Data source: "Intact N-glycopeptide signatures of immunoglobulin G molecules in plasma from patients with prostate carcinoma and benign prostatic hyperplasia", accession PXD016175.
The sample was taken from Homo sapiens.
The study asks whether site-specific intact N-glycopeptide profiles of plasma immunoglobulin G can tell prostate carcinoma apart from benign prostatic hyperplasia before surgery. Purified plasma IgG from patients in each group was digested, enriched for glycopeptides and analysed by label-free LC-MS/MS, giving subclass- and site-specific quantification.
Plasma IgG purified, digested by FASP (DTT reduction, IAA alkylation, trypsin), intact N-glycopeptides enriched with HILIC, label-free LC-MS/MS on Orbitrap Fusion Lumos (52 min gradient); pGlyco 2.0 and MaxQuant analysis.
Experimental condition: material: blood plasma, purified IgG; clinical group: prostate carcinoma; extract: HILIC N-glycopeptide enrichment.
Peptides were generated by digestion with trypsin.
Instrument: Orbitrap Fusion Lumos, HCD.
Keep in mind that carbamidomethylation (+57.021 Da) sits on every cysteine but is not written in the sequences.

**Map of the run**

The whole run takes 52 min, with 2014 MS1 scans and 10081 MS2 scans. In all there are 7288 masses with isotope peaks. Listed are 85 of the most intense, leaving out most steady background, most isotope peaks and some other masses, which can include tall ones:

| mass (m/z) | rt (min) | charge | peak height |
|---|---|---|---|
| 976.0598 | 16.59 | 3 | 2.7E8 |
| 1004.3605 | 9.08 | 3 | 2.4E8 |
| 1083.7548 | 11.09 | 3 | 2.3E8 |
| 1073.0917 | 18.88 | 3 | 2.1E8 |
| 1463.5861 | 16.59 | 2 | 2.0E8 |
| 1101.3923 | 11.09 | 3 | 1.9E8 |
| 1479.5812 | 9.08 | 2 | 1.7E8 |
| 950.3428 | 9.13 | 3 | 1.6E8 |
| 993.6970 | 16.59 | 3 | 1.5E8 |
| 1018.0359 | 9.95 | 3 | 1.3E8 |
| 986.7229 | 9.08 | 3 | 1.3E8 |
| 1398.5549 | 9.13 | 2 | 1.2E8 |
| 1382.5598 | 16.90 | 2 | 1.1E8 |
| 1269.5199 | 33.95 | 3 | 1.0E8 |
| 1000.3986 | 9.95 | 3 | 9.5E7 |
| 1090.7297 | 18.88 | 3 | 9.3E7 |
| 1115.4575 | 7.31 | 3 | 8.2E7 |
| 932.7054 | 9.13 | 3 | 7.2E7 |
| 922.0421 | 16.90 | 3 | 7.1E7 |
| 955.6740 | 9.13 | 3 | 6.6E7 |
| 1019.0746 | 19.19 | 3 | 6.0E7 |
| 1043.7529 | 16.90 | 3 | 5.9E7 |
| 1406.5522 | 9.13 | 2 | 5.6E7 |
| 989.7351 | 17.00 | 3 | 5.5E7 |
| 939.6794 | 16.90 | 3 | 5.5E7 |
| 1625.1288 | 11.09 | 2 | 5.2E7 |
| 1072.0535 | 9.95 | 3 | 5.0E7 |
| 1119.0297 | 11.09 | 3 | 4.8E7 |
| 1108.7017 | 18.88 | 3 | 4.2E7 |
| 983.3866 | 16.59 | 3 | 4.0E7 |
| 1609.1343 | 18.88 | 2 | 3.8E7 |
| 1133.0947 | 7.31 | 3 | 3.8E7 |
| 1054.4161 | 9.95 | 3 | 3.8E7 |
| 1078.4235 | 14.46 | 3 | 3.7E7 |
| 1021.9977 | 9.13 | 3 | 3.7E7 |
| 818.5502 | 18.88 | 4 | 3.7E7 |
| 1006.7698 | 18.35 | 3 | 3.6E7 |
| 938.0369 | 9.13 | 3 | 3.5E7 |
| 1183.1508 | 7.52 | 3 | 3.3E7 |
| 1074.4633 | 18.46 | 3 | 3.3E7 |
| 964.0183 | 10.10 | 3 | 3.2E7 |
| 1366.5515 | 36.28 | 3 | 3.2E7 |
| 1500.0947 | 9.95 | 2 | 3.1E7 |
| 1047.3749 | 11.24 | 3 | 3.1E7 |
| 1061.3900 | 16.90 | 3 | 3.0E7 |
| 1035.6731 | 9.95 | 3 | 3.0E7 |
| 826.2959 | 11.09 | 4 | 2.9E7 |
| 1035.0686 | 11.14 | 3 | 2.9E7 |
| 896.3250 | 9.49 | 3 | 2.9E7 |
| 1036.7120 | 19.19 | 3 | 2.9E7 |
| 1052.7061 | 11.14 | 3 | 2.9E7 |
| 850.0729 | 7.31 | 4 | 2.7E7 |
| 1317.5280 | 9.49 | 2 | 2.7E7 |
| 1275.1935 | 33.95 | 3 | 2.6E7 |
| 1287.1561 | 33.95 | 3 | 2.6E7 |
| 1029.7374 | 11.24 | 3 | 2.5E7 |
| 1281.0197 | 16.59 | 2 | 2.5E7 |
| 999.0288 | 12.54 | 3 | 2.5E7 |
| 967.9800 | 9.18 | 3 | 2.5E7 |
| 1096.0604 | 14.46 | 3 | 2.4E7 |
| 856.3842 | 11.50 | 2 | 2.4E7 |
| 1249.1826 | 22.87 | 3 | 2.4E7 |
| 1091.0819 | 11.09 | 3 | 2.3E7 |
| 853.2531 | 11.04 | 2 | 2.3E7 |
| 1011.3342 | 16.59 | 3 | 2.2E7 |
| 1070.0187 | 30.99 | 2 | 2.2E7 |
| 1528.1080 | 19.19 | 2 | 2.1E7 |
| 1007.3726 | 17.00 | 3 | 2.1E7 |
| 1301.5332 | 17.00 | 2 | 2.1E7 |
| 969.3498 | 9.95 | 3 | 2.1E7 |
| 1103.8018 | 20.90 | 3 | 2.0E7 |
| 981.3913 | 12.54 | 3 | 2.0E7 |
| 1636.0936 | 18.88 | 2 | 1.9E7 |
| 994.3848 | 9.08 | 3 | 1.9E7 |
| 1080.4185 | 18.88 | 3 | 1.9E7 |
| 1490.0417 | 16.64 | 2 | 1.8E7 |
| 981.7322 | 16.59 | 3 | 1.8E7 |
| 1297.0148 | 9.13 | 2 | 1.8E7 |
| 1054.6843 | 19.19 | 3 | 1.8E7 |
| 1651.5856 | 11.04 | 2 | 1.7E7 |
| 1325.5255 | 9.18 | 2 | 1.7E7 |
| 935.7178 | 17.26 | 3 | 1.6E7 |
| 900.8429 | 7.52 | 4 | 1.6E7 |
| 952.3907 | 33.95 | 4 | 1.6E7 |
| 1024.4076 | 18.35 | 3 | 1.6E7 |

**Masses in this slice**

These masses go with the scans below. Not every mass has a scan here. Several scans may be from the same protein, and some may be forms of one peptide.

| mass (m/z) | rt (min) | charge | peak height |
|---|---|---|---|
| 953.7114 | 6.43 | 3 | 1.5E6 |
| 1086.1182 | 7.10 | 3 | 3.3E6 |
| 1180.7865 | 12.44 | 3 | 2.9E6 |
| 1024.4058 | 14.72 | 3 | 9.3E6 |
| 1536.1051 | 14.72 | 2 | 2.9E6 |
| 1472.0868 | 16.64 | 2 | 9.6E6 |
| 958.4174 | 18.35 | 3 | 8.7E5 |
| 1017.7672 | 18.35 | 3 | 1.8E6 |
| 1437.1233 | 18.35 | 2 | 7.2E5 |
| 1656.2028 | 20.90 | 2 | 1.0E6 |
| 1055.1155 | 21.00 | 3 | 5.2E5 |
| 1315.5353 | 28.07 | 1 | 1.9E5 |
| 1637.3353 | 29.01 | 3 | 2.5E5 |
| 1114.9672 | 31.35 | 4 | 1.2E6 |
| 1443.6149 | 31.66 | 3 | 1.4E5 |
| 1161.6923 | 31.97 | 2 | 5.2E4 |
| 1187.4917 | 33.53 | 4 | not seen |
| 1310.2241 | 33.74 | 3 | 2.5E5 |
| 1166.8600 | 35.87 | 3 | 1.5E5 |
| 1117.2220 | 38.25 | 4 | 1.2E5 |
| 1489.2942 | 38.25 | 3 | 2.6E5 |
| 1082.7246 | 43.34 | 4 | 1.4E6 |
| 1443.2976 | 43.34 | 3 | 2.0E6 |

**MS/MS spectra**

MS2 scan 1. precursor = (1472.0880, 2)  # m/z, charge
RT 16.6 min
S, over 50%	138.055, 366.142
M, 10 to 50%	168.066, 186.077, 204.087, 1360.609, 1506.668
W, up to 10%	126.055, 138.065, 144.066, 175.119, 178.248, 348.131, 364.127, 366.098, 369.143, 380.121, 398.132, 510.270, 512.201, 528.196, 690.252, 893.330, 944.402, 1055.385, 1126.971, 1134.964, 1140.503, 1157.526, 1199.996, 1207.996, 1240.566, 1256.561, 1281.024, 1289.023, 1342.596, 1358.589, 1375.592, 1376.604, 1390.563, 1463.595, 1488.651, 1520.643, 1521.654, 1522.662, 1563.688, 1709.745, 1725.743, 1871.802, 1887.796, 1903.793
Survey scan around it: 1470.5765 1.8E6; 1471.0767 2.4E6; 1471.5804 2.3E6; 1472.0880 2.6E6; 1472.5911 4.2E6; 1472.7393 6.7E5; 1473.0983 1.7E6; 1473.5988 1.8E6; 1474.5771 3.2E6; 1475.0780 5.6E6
Interpreted peaks:
HexNAc fragment oxonium: 138.055
HexNAc fragment oxonium: 144.066
HexNAc-2H2O oxonium: 168.066
y1: 175.119
HexNAc-H2O oxonium: 186.077
HexNAc oxonium: 204.087
HexHexNAc oxonium: 366.142
b3-H2O: 369.143
y4: 510.270
Hex2HexNAc oxonium: 528.196
Y4^2+: 944.402
Y0: 1157.526
Y1: 1360.609
Y2: 1563.688
Y3: 1725.743
Y4: 1887.796
Candidate: EEQFNSTFR with an N-glycan of about 1785 Da, composition not settled, taking the precursor as the M+1 isotope peak
Probability: 0.90

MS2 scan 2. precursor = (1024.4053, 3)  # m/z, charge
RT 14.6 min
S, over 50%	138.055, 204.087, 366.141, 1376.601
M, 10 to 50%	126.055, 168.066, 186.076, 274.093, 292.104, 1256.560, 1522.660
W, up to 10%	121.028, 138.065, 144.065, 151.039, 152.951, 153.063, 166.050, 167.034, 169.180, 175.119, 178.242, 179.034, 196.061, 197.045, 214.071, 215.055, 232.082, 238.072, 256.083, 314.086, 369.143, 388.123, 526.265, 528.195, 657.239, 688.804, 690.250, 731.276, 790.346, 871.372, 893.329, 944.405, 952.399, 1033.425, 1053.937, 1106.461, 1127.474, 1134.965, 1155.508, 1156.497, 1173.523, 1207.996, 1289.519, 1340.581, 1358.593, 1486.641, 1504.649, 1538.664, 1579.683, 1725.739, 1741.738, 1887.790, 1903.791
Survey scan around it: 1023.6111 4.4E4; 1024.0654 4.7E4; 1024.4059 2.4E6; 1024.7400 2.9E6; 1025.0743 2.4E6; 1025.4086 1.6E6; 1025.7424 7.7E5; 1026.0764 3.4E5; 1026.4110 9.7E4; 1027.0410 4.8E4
Interpreted peaks:
HexNAc fragment oxonium: 138.055
HexNAc fragment oxonium: 144.065
HexNAc-2H2O oxonium: 168.066
y1: 175.119
HexNAc-H2O oxonium: 186.076
HexNAc oxonium: 204.087
NeuAc-H2O oxonium: 274.093
NeuAc oxonium: 292.104
HexHexNAc oxonium: 366.141
b3-H2O: 369.143
y4: 526.265
Hex2HexNAc oxonium: 528.195
HexHexNAcNeuAc oxonium: 657.239
Y1^2+: 688.804
Y2^2+: 790.346
Y3^2+: 871.372
Y4^2+: 952.399
Y5^2+: 1033.425
Y0: 1173.523
Y1: 1376.601
Y1+Fuc: 1522.660
Y2: 1579.683
Y2+Fuc: 1725.739
Y3: 1741.738
Y4: 1903.791
Candidate: EEQFN(+1897.68)STYR
Probability: 0.90

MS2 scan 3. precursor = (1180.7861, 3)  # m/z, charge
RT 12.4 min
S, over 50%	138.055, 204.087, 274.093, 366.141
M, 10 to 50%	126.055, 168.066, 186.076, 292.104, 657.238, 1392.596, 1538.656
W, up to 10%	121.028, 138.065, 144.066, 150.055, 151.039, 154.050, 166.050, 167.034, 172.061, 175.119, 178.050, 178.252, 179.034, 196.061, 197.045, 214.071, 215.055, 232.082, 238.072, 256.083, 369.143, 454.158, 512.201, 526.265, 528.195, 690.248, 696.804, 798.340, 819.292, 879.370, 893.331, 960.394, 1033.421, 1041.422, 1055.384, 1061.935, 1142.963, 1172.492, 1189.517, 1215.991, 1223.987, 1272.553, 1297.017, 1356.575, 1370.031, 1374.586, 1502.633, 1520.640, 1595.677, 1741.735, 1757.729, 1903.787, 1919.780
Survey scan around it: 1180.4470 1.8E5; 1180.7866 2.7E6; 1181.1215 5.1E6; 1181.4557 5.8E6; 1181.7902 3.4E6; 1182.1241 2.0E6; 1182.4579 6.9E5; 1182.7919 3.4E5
Interpreted peaks:
HexNAc fragment oxonium: 138.055
HexNAc fragment oxonium: 144.066
HexNAc-2H2O oxonium: 168.066
y1: 175.119
HexNAc-H2O oxonium: 186.076
HexNAc oxonium: 204.087
NeuAc-H2O oxonium: 274.093
NeuAc oxonium: 292.104
HexHexNAc oxonium: 366.141
b3-H2O: 369.143
HexHexNAcFuc oxonium: 512.201
y4: 526.265
Hex2HexNAc oxonium: 528.195
HexHexNAcNeuAc oxonium: 657.238
Y1^2+: 696.804
Y2^2+: 798.340
Y3^2+: 879.370
Y4^2+: 960.394
Y5^2+: 1041.422
Y0: 1189.517
Y1: 1392.596
Y1+Fuc: 1538.656
Y2: 1595.677
Y2+Fuc: 1741.735
Y3: 1757.729
Y4: 1919.780
Candidate: EEQYN(+2350.83)STYR
Probability: 0.90

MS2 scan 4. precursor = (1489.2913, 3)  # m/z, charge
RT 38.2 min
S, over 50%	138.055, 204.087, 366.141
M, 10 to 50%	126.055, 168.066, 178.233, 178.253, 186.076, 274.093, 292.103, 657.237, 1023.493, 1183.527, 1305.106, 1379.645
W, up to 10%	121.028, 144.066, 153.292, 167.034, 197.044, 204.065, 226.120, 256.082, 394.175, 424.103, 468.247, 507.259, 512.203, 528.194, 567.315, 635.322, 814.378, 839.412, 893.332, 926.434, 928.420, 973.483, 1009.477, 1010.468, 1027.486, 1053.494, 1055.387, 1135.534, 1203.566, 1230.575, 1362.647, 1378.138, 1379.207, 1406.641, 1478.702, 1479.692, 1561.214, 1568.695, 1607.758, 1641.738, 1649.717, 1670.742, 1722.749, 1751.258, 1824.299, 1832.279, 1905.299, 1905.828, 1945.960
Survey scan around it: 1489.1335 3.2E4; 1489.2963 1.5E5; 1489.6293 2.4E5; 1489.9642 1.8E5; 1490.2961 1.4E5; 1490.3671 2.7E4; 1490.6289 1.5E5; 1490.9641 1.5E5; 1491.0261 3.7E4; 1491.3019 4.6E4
Interpreted peaks:
HexNAc fragment oxonium: 138.055
HexNAc fragment oxonium: 144.066
HexNAc-2H2O oxonium: 168.066
HexNAc-H2O oxonium: 186.076
HexNAc oxonium: 204.087
internal-PQ: 226.120
NeuAc-H2O oxonium: 274.093
NeuAc oxonium: 292.103
HexHexNAc oxonium: 366.141
y3: 394.175
internal-PQLE: 468.247
y4: 507.259
HexHexNAcFuc oxonium: 512.203
Hex2HexNAc oxonium: 528.194
internal-PQLEV: 567.315
y5: 635.322
HexHexNAcNeuAc oxonium: 657.237
y7: 839.412
y8: 926.434
b8: 928.420
y17^2+: 973.483
b9-H2O: 1009.477
b9-NH3: 1010.468
y9: 1023.493
b9: 1027.486
y18^2+: 1053.494
y10: 1183.527
Y0^2+: 1203.566
Y1^2+: 1305.106
Y1+Fuc^2+: 1378.138
y12: 1379.645
Y2^2+: 1406.641
y13: 1478.702
Y2+Fuc^2+: 1479.692
Y4^2+: 1568.695
y14: 1607.758
Y5^2+: 1649.717
y17: 1945.960
Candidate: N(+2059.73)VSCPQLEVPVCPSGFQLSCK
Probability: 0.90

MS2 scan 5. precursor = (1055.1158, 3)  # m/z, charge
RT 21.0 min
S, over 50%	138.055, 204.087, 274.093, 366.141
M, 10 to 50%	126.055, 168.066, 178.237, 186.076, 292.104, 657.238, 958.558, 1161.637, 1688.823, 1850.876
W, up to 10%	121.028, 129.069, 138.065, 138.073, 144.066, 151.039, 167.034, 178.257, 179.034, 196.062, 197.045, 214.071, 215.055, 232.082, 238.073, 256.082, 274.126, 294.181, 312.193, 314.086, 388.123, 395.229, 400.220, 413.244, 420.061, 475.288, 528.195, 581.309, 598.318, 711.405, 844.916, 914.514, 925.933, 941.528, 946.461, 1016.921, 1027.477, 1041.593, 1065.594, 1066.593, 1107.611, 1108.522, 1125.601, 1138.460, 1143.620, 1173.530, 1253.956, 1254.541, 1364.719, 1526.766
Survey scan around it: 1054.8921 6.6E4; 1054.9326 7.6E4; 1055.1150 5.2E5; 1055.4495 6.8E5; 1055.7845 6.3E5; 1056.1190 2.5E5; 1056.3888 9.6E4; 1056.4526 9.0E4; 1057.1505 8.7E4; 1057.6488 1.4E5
Interpreted peaks:
HexNAc fragment oxonium: 138.055
HexNAc fragment oxonium: 144.066
HexNAc-2H2O oxonium: 168.066
HexNAc-H2O oxonium: 186.076
HexNAc oxonium: 204.087
NeuAc-H2O oxonium: 274.093
NeuAc oxonium: 292.104
b3-H2O: 294.181
b3: 312.193
HexHexNAc oxonium: 366.141
b4-H2O: 395.229
internal-LTAN: 400.220
b4: 413.244
y4: 475.288
Hex2HexNAc oxonium: 528.195
b6: 598.318
HexHexNAcNeuAc oxonium: 657.238
b7: 711.405
Y4^2+: 844.916
Y5^2+: 925.933
Y0: 958.558
Y1: 1161.637
Y2: 1364.719
Y3: 1526.766
Y4: 1688.823
Y5: 1850.876
Candidate: TPLTAN(+2204.77)ITK
Probability: 0.90

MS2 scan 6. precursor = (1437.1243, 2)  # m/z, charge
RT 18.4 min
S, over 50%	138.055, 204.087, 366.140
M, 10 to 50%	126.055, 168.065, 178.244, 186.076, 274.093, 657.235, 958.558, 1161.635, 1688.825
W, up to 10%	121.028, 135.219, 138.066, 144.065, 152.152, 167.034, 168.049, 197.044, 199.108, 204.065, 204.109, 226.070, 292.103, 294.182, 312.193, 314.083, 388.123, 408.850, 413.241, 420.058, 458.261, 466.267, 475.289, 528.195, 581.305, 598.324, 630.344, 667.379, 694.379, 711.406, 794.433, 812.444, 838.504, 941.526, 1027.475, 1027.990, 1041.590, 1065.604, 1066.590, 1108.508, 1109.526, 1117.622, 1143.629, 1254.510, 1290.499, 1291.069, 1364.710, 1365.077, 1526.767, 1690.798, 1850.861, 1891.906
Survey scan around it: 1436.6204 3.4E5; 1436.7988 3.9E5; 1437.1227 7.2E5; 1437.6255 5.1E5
Interpreted peaks:
HexNAc fragment oxonium: 138.055
HexNAc fragment oxonium: 144.065
HexNAc-2H2O oxonium: 168.065
HexNAc-H2O oxonium: 186.076
b2: 199.108
HexNAc oxonium: 204.087
NeuAc-H2O oxonium: 274.093
NeuAc oxonium: 292.103
b3-H2O: 294.182
b3: 312.193
HexHexNAc oxonium: 366.140
b4: 413.241
y4-NH3: 458.261
b5-H2O: 466.267
y4: 475.289
Hex2HexNAc oxonium: 528.195
b6: 598.324
y6-NH3: 630.344
HexHexNAcNeuAc oxonium: 657.235
b7-NH3: 694.379
b7: 711.406
Y0: 958.558
Y1: 1161.635
Y2: 1364.710
Y3: 1526.767
Y4: 1688.825
Candidate: TPLTAN(+1913.68)ITK via the M+1 peak
Probability: 0.90

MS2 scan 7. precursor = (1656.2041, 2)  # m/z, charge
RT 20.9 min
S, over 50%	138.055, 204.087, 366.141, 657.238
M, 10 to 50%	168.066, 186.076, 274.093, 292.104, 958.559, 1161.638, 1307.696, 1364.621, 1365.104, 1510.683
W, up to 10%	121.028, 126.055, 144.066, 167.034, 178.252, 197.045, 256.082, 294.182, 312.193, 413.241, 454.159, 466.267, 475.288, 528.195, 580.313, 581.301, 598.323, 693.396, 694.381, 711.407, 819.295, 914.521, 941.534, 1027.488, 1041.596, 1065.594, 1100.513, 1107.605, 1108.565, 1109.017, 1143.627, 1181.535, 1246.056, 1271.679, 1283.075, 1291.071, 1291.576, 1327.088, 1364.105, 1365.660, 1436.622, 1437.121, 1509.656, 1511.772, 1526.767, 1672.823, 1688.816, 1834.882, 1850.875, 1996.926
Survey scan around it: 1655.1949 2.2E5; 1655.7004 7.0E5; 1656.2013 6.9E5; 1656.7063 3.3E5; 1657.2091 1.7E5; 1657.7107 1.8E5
Interpreted peaks:
HexNAc fragment oxonium: 138.055
HexNAc fragment oxonium: 144.066
HexNAc-2H2O oxonium: 168.066
HexNAc-H2O oxonium: 186.076
HexNAc oxonium: 204.087
NeuAc-H2O oxonium: 274.093
NeuAc oxonium: 292.104
b3-H2O: 294.182
b3: 312.193
HexHexNAc oxonium: 366.141
b4: 413.241
b5-H2O: 466.267
y4: 475.288
Hex2HexNAc oxonium: 528.195
b6-H2O: 580.313
b6-NH3: 581.301
b6: 598.323
HexHexNAcNeuAc oxonium: 657.238
b7-H2O: 693.396
b7-NH3: 694.381
b7: 711.407
Y0: 958.559
Y1: 1161.638
Y1+Fuc: 1307.696
Y3: 1526.767
Y4: 1688.816
Y5: 1850.875
Candidate: TPLTAN(+2350.83)ITK via the M+2 peak
Probability: 0.90

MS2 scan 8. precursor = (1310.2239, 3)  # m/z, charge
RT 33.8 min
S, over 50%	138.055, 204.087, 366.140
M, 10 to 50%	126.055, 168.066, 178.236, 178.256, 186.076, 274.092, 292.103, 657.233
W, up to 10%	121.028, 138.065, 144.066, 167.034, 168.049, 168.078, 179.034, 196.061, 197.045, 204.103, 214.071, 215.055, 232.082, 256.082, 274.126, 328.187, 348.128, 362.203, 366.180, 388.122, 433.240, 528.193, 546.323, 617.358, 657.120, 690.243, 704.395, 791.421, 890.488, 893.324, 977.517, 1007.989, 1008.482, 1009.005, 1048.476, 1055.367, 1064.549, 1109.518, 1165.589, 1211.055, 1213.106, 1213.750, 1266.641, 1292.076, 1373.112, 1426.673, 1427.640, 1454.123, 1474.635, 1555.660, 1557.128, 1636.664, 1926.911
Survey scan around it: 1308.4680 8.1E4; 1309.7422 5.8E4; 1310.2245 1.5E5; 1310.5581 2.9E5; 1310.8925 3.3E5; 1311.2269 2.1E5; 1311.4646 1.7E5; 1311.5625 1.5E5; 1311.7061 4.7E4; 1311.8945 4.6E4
Interpreted peaks:
HexNAc fragment oxonium: 138.055
HexNAc fragment oxonium: 144.066
HexNAc-2H2O oxonium: 168.066
HexNAc-H2O oxonium: 186.076
HexNAc oxonium: 204.087
NeuAc-H2O oxonium: 274.092
NeuAc oxonium: 292.103
b3: 328.187
y3: 362.203
HexHexNAc oxonium: 366.140
y4: 433.240
Hex2HexNAc oxonium: 528.193
y5: 546.323
y6: 617.358
HexHexNAcNeuAc oxonium: 657.233
y7: 704.395
y8: 791.421
y9: 890.488
y10: 977.517
Y0^2+: 1007.989
Y0^2+ 13C: 1008.482
y11: 1064.549
Y1^2+: 1109.518
y12: 1165.589
Y2^2+: 1211.055
y13: 1266.641
Y3^2+: 1292.076
Y4^2+: 1373.112
y14: 1426.673
Y5^2+: 1454.123
Candidate: VIDFN(+1913.68)CTTSSVSSALANTK
Probability: 0.90

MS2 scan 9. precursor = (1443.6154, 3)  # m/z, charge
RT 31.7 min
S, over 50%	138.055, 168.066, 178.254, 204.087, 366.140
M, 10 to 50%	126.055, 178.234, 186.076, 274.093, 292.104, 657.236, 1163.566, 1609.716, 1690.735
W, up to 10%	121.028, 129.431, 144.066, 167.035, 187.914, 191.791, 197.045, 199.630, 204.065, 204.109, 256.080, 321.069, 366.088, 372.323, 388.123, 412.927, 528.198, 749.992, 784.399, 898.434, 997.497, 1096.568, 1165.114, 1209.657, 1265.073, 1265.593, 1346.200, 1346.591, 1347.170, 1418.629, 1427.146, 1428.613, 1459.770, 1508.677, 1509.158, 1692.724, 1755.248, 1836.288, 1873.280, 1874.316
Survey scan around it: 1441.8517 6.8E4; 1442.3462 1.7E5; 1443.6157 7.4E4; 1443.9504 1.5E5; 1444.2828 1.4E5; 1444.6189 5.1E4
Interpreted peaks:
HexNAc fragment oxonium: 138.055
HexNAc fragment oxonium: 144.066
HexNAc-2H2O oxonium: 168.066
HexNAc-H2O oxonium: 186.076
HexNAc oxonium: 204.087
NeuAc-H2O oxonium: 274.093
NeuAc oxonium: 292.104
HexHexNAc oxonium: 366.140
Hex2HexNAc oxonium: 528.198
HexHexNAcNeuAc oxonium: 657.236
y7: 784.399
y8: 898.434
y18^2+: 997.497
y10: 1096.568
Y1^2+: 1163.566
y11: 1209.657
Y4^2+: 1427.146
y13: 1459.770
Candidate: EGYSN(+2204.77)ISYIVVNHQGISSR via the M+1 peak
Probability: 0.90

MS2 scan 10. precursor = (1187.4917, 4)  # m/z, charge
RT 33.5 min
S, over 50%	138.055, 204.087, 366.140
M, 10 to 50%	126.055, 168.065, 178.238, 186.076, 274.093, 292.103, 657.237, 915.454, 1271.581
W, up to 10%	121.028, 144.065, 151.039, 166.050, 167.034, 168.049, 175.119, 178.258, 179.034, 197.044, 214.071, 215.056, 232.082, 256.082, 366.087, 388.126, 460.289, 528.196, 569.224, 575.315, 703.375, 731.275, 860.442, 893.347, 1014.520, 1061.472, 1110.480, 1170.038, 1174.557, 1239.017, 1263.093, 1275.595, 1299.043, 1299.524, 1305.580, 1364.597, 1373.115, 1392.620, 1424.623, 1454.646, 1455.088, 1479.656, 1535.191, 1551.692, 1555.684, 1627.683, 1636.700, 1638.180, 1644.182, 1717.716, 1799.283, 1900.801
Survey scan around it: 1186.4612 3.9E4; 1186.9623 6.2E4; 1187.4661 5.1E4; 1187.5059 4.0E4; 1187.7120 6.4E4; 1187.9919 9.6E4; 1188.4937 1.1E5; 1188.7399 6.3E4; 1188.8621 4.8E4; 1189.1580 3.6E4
Interpreted peaks:
HexNAc fragment oxonium: 138.055
HexNAc fragment oxonium: 144.065
HexNAc-2H2O oxonium: 168.065
y1: 175.119
HexNAc-H2O oxonium: 186.076
HexNAc oxonium: 204.087
NeuAc-H2O oxonium: 274.093
NeuAc oxonium: 292.103
HexHexNAc oxonium: 366.140
y4: 460.289
Hex2HexNAc oxonium: 528.196
y5: 575.315
HexHexNAcNeuAc oxonium: 657.237
y6: 703.375
y8: 915.454
y9: 1014.520
Y0^2+: 1170.038
y10: 1174.557
Y1^2+: 1271.581
y11: 1305.580
Y2^2+: 1373.115
y12: 1392.620
b13: 1424.623
y13: 1479.656
Y4^2+: 1535.191
b15: 1636.700
Candidate: GLTFQQN(+2407.85)ASSMCVPDQDTAIR
Probability: 0.90

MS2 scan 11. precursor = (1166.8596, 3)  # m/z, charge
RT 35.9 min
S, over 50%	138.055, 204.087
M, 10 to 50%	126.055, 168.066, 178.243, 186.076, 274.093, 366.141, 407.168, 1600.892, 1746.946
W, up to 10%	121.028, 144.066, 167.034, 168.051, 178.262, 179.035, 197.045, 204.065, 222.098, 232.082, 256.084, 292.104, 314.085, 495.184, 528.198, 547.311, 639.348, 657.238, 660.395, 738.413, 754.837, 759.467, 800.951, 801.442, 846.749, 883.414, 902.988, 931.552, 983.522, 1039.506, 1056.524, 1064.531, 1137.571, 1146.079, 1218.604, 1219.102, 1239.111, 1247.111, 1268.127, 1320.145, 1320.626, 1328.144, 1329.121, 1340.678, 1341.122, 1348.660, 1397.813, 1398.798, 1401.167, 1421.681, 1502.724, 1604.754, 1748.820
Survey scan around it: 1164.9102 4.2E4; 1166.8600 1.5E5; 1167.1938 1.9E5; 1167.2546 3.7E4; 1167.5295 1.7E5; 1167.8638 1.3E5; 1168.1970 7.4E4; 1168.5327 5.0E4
Interpreted peaks:
HexNAc fragment oxonium: 138.055
HexNAc fragment oxonium: 144.066
HexNAc-2H2O oxonium: 168.066
HexNAc-H2O oxonium: 186.076
HexNAc oxonium: 204.087
NeuAc-H2O oxonium: 274.093
NeuAc oxonium: 292.104
HexHexNAc oxonium: 366.141
Hex2HexNAc oxonium: 528.198
y5: 547.311
b7: 639.348
HexHexNAcNeuAc oxonium: 657.238
y6: 660.395
b8: 738.413
y7: 759.467
Y1^2+: 800.951
y9: 931.552
Y3^2+: 983.522
Y4^2+: 1064.531
Y0: 1397.813
Y1: 1600.892
Y1+Fuc: 1746.946
Candidate: VPGN(+2100.76)VTAVLGETLK
Probability: 0.90

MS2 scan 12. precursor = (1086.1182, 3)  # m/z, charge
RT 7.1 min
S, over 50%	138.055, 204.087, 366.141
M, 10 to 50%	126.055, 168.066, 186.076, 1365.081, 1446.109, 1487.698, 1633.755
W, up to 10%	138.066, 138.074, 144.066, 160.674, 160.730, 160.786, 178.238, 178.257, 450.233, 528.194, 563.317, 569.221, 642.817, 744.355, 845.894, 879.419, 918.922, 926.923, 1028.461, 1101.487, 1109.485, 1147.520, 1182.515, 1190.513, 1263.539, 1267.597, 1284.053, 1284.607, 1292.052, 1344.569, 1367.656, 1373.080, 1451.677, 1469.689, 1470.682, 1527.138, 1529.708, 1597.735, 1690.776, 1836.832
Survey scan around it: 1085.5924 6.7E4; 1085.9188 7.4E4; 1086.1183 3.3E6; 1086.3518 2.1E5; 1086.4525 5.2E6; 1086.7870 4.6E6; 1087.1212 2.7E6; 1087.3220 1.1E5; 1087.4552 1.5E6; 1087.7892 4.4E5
Interpreted peaks:
HexNAc fragment oxonium: 138.055
b2-NH3^2+: 138.074
HexNAc fragment oxonium: 144.066
HexNAc-2H2O oxonium: 168.066
HexNAc-H2O oxonium: 186.076
HexNAc oxonium: 204.087
HexHexNAc oxonium: 366.141
y4: 450.233
Hex2HexNAc oxonium: 528.194
y5: 563.317
Y0^2+: 642.817
Y1^2+: 744.355
Y2^2+: 845.894
y8: 879.419
Y2+Fuc^2+: 918.922
Y3^2+: 926.923
Y0: 1284.607
Y1: 1487.698
Y1+Fuc: 1633.755
Y2: 1690.776
Y2+Fuc: 1836.832
Candidate: YKN(+1971.72)NSDISSTR
Probability: 0.90

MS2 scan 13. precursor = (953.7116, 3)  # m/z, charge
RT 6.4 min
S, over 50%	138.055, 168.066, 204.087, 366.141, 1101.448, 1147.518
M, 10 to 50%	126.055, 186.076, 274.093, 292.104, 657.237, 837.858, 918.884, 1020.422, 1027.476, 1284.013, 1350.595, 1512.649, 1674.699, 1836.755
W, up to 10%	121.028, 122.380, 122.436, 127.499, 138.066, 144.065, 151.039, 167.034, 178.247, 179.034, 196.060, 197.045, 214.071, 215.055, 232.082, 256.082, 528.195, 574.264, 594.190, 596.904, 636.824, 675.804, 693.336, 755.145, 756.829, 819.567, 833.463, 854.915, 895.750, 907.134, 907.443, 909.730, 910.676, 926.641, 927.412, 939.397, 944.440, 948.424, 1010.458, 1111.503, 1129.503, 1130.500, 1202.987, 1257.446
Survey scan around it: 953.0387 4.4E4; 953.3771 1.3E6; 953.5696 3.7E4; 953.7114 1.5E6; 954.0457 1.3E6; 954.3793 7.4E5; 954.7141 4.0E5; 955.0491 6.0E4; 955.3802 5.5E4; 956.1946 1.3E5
Interpreted peaks: no ion series assigned
Candidate: not identified

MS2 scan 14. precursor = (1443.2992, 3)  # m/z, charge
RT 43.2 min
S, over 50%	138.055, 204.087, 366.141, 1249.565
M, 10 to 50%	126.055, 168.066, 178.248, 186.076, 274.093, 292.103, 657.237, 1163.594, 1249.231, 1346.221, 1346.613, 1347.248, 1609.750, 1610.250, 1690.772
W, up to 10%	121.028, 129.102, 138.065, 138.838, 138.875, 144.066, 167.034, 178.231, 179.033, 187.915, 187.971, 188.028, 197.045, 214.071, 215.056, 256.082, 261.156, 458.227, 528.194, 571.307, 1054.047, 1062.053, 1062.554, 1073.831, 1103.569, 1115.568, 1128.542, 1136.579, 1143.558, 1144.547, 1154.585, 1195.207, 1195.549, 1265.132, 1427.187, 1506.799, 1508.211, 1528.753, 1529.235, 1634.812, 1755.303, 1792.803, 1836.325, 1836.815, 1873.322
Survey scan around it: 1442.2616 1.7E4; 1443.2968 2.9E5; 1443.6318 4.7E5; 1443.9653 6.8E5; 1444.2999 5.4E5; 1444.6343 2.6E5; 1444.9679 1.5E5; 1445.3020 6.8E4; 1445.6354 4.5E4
Interpreted peaks:
y1-H2O: 129.102
HexNAc fragment oxonium: 138.055
HexNAc fragment oxonium: 144.066
HexNAc-2H2O oxonium: 168.066
HexNAc-H2O oxonium: 186.076
HexNAc oxonium: 204.087
y2: 261.156
NeuAc-H2O oxonium: 274.093
NeuAc oxonium: 292.103
HexHexNAc oxonium: 366.141
b4: 458.227
Hex2HexNAc oxonium: 528.194
b5: 571.307
HexHexNAcNeuAc oxonium: 657.237
Y0^2+: 1062.053
Y0^2+ 13C: 1062.554
a10: 1115.568
b10: 1143.558
Y1^2+: 1163.594
Y2^2+: 1265.132
Y4^2+: 1427.187
b13: 1506.799
Y5^2+: 1508.211
b14: 1634.812
Candidate: VDKDLQSLEDILHQVEN(+2204.77)K
Probability: 0.90

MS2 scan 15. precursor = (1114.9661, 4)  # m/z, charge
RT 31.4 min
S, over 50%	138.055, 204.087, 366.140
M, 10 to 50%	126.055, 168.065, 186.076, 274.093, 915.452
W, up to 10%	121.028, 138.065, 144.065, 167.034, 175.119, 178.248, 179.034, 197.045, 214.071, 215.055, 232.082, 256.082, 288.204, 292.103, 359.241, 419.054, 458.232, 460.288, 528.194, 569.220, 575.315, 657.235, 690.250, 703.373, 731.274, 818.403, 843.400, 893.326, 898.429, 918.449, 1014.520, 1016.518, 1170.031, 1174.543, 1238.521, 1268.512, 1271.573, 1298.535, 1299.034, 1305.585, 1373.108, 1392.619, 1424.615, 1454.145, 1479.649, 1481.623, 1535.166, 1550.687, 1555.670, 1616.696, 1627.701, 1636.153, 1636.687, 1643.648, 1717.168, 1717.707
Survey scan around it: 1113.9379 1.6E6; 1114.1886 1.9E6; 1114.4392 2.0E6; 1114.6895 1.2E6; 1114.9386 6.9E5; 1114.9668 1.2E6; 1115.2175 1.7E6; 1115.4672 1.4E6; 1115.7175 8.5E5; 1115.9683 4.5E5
Interpreted peaks:
HexNAc fragment oxonium: 138.055
HexNAc fragment oxonium: 144.065
HexNAc-2H2O oxonium: 168.065
y1: 175.119
HexNAc-H2O oxonium: 186.076
HexNAc oxonium: 204.087
NeuAc-H2O oxonium: 274.093
y2: 288.204
NeuAc oxonium: 292.103
y3: 359.241
HexHexNAc oxonium: 366.140
y8^2+: 458.232
y4: 460.288
Hex2HexNAc oxonium: 528.194
y5: 575.315
HexHexNAcNeuAc oxonium: 657.235
y6: 703.373
y7: 818.403
b8-NH3: 843.400
y8-NH3: 898.429
y8: 915.452
y9: 1014.520
Y0^2+: 1170.031
y10: 1174.543
Y1^2+: 1271.573
y11: 1305.585
Y2^2+: 1373.108
y12: 1392.619
b13: 1424.615
Y3^2+: 1454.145
y13: 1479.649
Y4^2+: 1535.166
y14: 1550.687
b15: 1636.687
Candidate: GLTFQQN(+2116.76)ASSMCVPDQDTAIR via the M+1 peak
Probability: 0.90

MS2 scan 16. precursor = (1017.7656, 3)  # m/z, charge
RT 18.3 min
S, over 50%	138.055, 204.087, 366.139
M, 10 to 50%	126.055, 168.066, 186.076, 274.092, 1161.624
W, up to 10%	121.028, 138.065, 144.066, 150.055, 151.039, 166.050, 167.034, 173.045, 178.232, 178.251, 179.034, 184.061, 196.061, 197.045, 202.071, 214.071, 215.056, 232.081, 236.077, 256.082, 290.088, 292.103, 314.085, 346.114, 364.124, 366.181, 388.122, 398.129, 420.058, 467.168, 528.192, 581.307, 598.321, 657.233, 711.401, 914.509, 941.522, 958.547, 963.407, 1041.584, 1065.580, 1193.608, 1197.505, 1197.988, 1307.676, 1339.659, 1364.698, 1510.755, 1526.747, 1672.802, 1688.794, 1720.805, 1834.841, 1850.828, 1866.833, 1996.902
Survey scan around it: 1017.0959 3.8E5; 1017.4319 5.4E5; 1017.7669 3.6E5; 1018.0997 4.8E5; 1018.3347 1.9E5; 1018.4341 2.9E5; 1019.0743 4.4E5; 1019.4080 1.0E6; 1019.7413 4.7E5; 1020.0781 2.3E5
Interpreted peaks:
HexNAc fragment oxonium: 138.055
HexNAc fragment oxonium: 144.066
HexNAc-2H2O oxonium: 168.066
HexNAc-H2O oxonium: 186.076
HexNAc oxonium: 204.087
HexHexNAc oxonium: 366.139
Hex2HexNAc oxonium: 528.192
b6: 598.321
b7: 711.401
Y0: 958.547
Y1: 1161.624
Y1+Fuc: 1307.676
Y2: 1364.698
Y2+Fuc: 1510.755
Y3: 1526.747
Y4: 1688.794
Candidate: TPLTANITK, glycosylated (about 2093 Da of glycan, composition uncertain)
Probability: 0.90

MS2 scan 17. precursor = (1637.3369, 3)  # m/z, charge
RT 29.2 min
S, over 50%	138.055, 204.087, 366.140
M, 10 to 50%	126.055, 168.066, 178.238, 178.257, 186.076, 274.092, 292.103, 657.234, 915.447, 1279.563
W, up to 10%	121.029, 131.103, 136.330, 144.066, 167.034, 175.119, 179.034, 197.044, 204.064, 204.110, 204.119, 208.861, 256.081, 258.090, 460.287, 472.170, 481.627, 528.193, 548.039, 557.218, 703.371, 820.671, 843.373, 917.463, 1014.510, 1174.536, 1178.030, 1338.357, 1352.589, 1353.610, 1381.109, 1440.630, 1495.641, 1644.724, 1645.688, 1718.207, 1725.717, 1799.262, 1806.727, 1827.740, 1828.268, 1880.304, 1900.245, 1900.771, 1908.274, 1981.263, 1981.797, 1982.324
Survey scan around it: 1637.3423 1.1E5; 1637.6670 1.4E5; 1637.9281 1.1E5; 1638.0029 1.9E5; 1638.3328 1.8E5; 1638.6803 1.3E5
Interpreted peaks:
HexNAc fragment oxonium: 138.055
HexNAc fragment oxonium: 144.066
HexNAc-2H2O oxonium: 168.066
y1: 175.119
HexNAc-H2O oxonium: 186.076
HexNAc oxonium: 204.087
NeuAc-H2O oxonium: 274.092
NeuAc oxonium: 292.103
HexHexNAc oxonium: 366.140
y4: 460.287
Hex2HexNAc oxonium: 528.193
internal-PDQDT: 557.218
HexHexNAcNeuAc oxonium: 657.234
y6: 703.371
y8: 915.447
y9: 1014.510
y10: 1174.536
Y0^2+: 1178.030
Y1^2+: 1279.563
Y1+Fuc^2+: 1352.589
Y2^2+: 1381.109
b13: 1440.630
y13: 1495.641
Candidate: GLTFQQN(+2553.91)ASSM(+15.99)CVPDQDTAIR via the M+1 peak
Probability: 0.90

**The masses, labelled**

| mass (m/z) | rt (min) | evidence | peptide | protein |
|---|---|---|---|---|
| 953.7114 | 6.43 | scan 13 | no label | - |
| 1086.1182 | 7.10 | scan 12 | YKN(+1971.72)NSDISSTR | IGHM |
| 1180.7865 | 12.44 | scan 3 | EEQYN(+2350.83)STYR | Immunoglobulin gamma-1 heavy chain (P0DOX5) (or a close relative) |
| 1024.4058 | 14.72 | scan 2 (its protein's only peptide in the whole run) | EEQFN(+1897.68)STYR | IGHG4 (rests on one peptide) |
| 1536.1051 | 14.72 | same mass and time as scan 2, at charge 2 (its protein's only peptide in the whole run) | EEQFN(+1897.68)STYR | IGHG4 (rests on one peptide) |
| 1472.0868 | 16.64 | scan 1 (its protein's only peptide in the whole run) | EEQFNSTFR plus an N-glycan near 1785 Da; its composition is open, taking the precursor as the M+1 isotope peak | IGHG2 (rests on one peptide) |
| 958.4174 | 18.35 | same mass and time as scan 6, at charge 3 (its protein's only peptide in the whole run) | TPLTAN(+1913.68)ITK via the M+1 peak | Immunoglobulin alpha-2 heavy chain (P0DOX2) (or a close relative) (rests on one peptide) |
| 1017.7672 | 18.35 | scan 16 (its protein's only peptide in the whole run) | TPLTANITK carrying about 2093 Da of N-glycan of unsettled composition | Immunoglobulin alpha-2 heavy chain (P0DOX2) (or a close relative) (rests on one peptide) |
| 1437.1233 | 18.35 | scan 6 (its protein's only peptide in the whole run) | TPLTAN(+1913.68)ITK via the M+1 peak | Immunoglobulin alpha-2 heavy chain (P0DOX2) (or a close relative) (rests on one peptide) |
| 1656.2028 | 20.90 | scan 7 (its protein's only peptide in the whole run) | TPLTAN(+2350.83)ITK via the M+2 peak | Immunoglobulin alpha-2 heavy chain (P0DOX2) (or a close relative) (rests on one peptide) |
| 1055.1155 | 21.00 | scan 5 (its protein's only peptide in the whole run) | TPLTAN(+2204.77)ITK | Immunoglobulin alpha-2 heavy chain (P0DOX2) (or a close relative) (rests on one peptide) |
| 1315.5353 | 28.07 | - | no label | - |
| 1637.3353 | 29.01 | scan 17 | GLTFQQN(+2553.91)ASSM(+15.99)CVPDQDTAIR via the M+1 peak | IGHM (or a close relative) |
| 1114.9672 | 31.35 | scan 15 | GLTFQQN(+2116.76)ASSMCVPDQDTAIR via the M+1 peak | IGHM (or a close relative) |
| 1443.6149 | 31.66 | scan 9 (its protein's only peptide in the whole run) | EGYSN(+2204.77)ISYIVVNHQGISSR via the M+1 peak | SELENOP (rests on one peptide) |
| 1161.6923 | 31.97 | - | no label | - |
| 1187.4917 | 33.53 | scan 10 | GLTFQQN(+2407.85)ASSMCVPDQDTAIR | IGHM (or a close relative) |
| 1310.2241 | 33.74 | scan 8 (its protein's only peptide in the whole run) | VIDFN(+1913.68)CTTSSVSSALANTK | HRG (rests on one peptide) |
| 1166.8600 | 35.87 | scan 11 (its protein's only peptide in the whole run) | VPGN(+2100.76)VTAVLGETLK | PIGR (rests on one peptide) |
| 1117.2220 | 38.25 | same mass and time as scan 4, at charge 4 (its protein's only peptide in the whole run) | N(+2059.73)VSCPQLEVPVCPSGFQLSCK | VWF (rests on one peptide) |
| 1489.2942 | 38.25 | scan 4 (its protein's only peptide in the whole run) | N(+2059.73)VSCPQLEVPVCPSGFQLSCK | VWF (rests on one peptide) |
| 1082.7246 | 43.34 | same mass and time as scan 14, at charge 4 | VDKDLQSLEDILHQVEN(+2204.77)K | FGG |
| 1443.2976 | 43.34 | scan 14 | VDKDLQSLEDILHQVEN(+2204.77)K | FGG |

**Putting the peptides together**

- Scans 10, 12, 15 and 17: 2 peptides of Immunoglobulin heavy constant mu (IGHM, P01871). These scans cover residues 44-54 and 203-223 of its 474 residues. 1 of the peptides could also come from a close relative.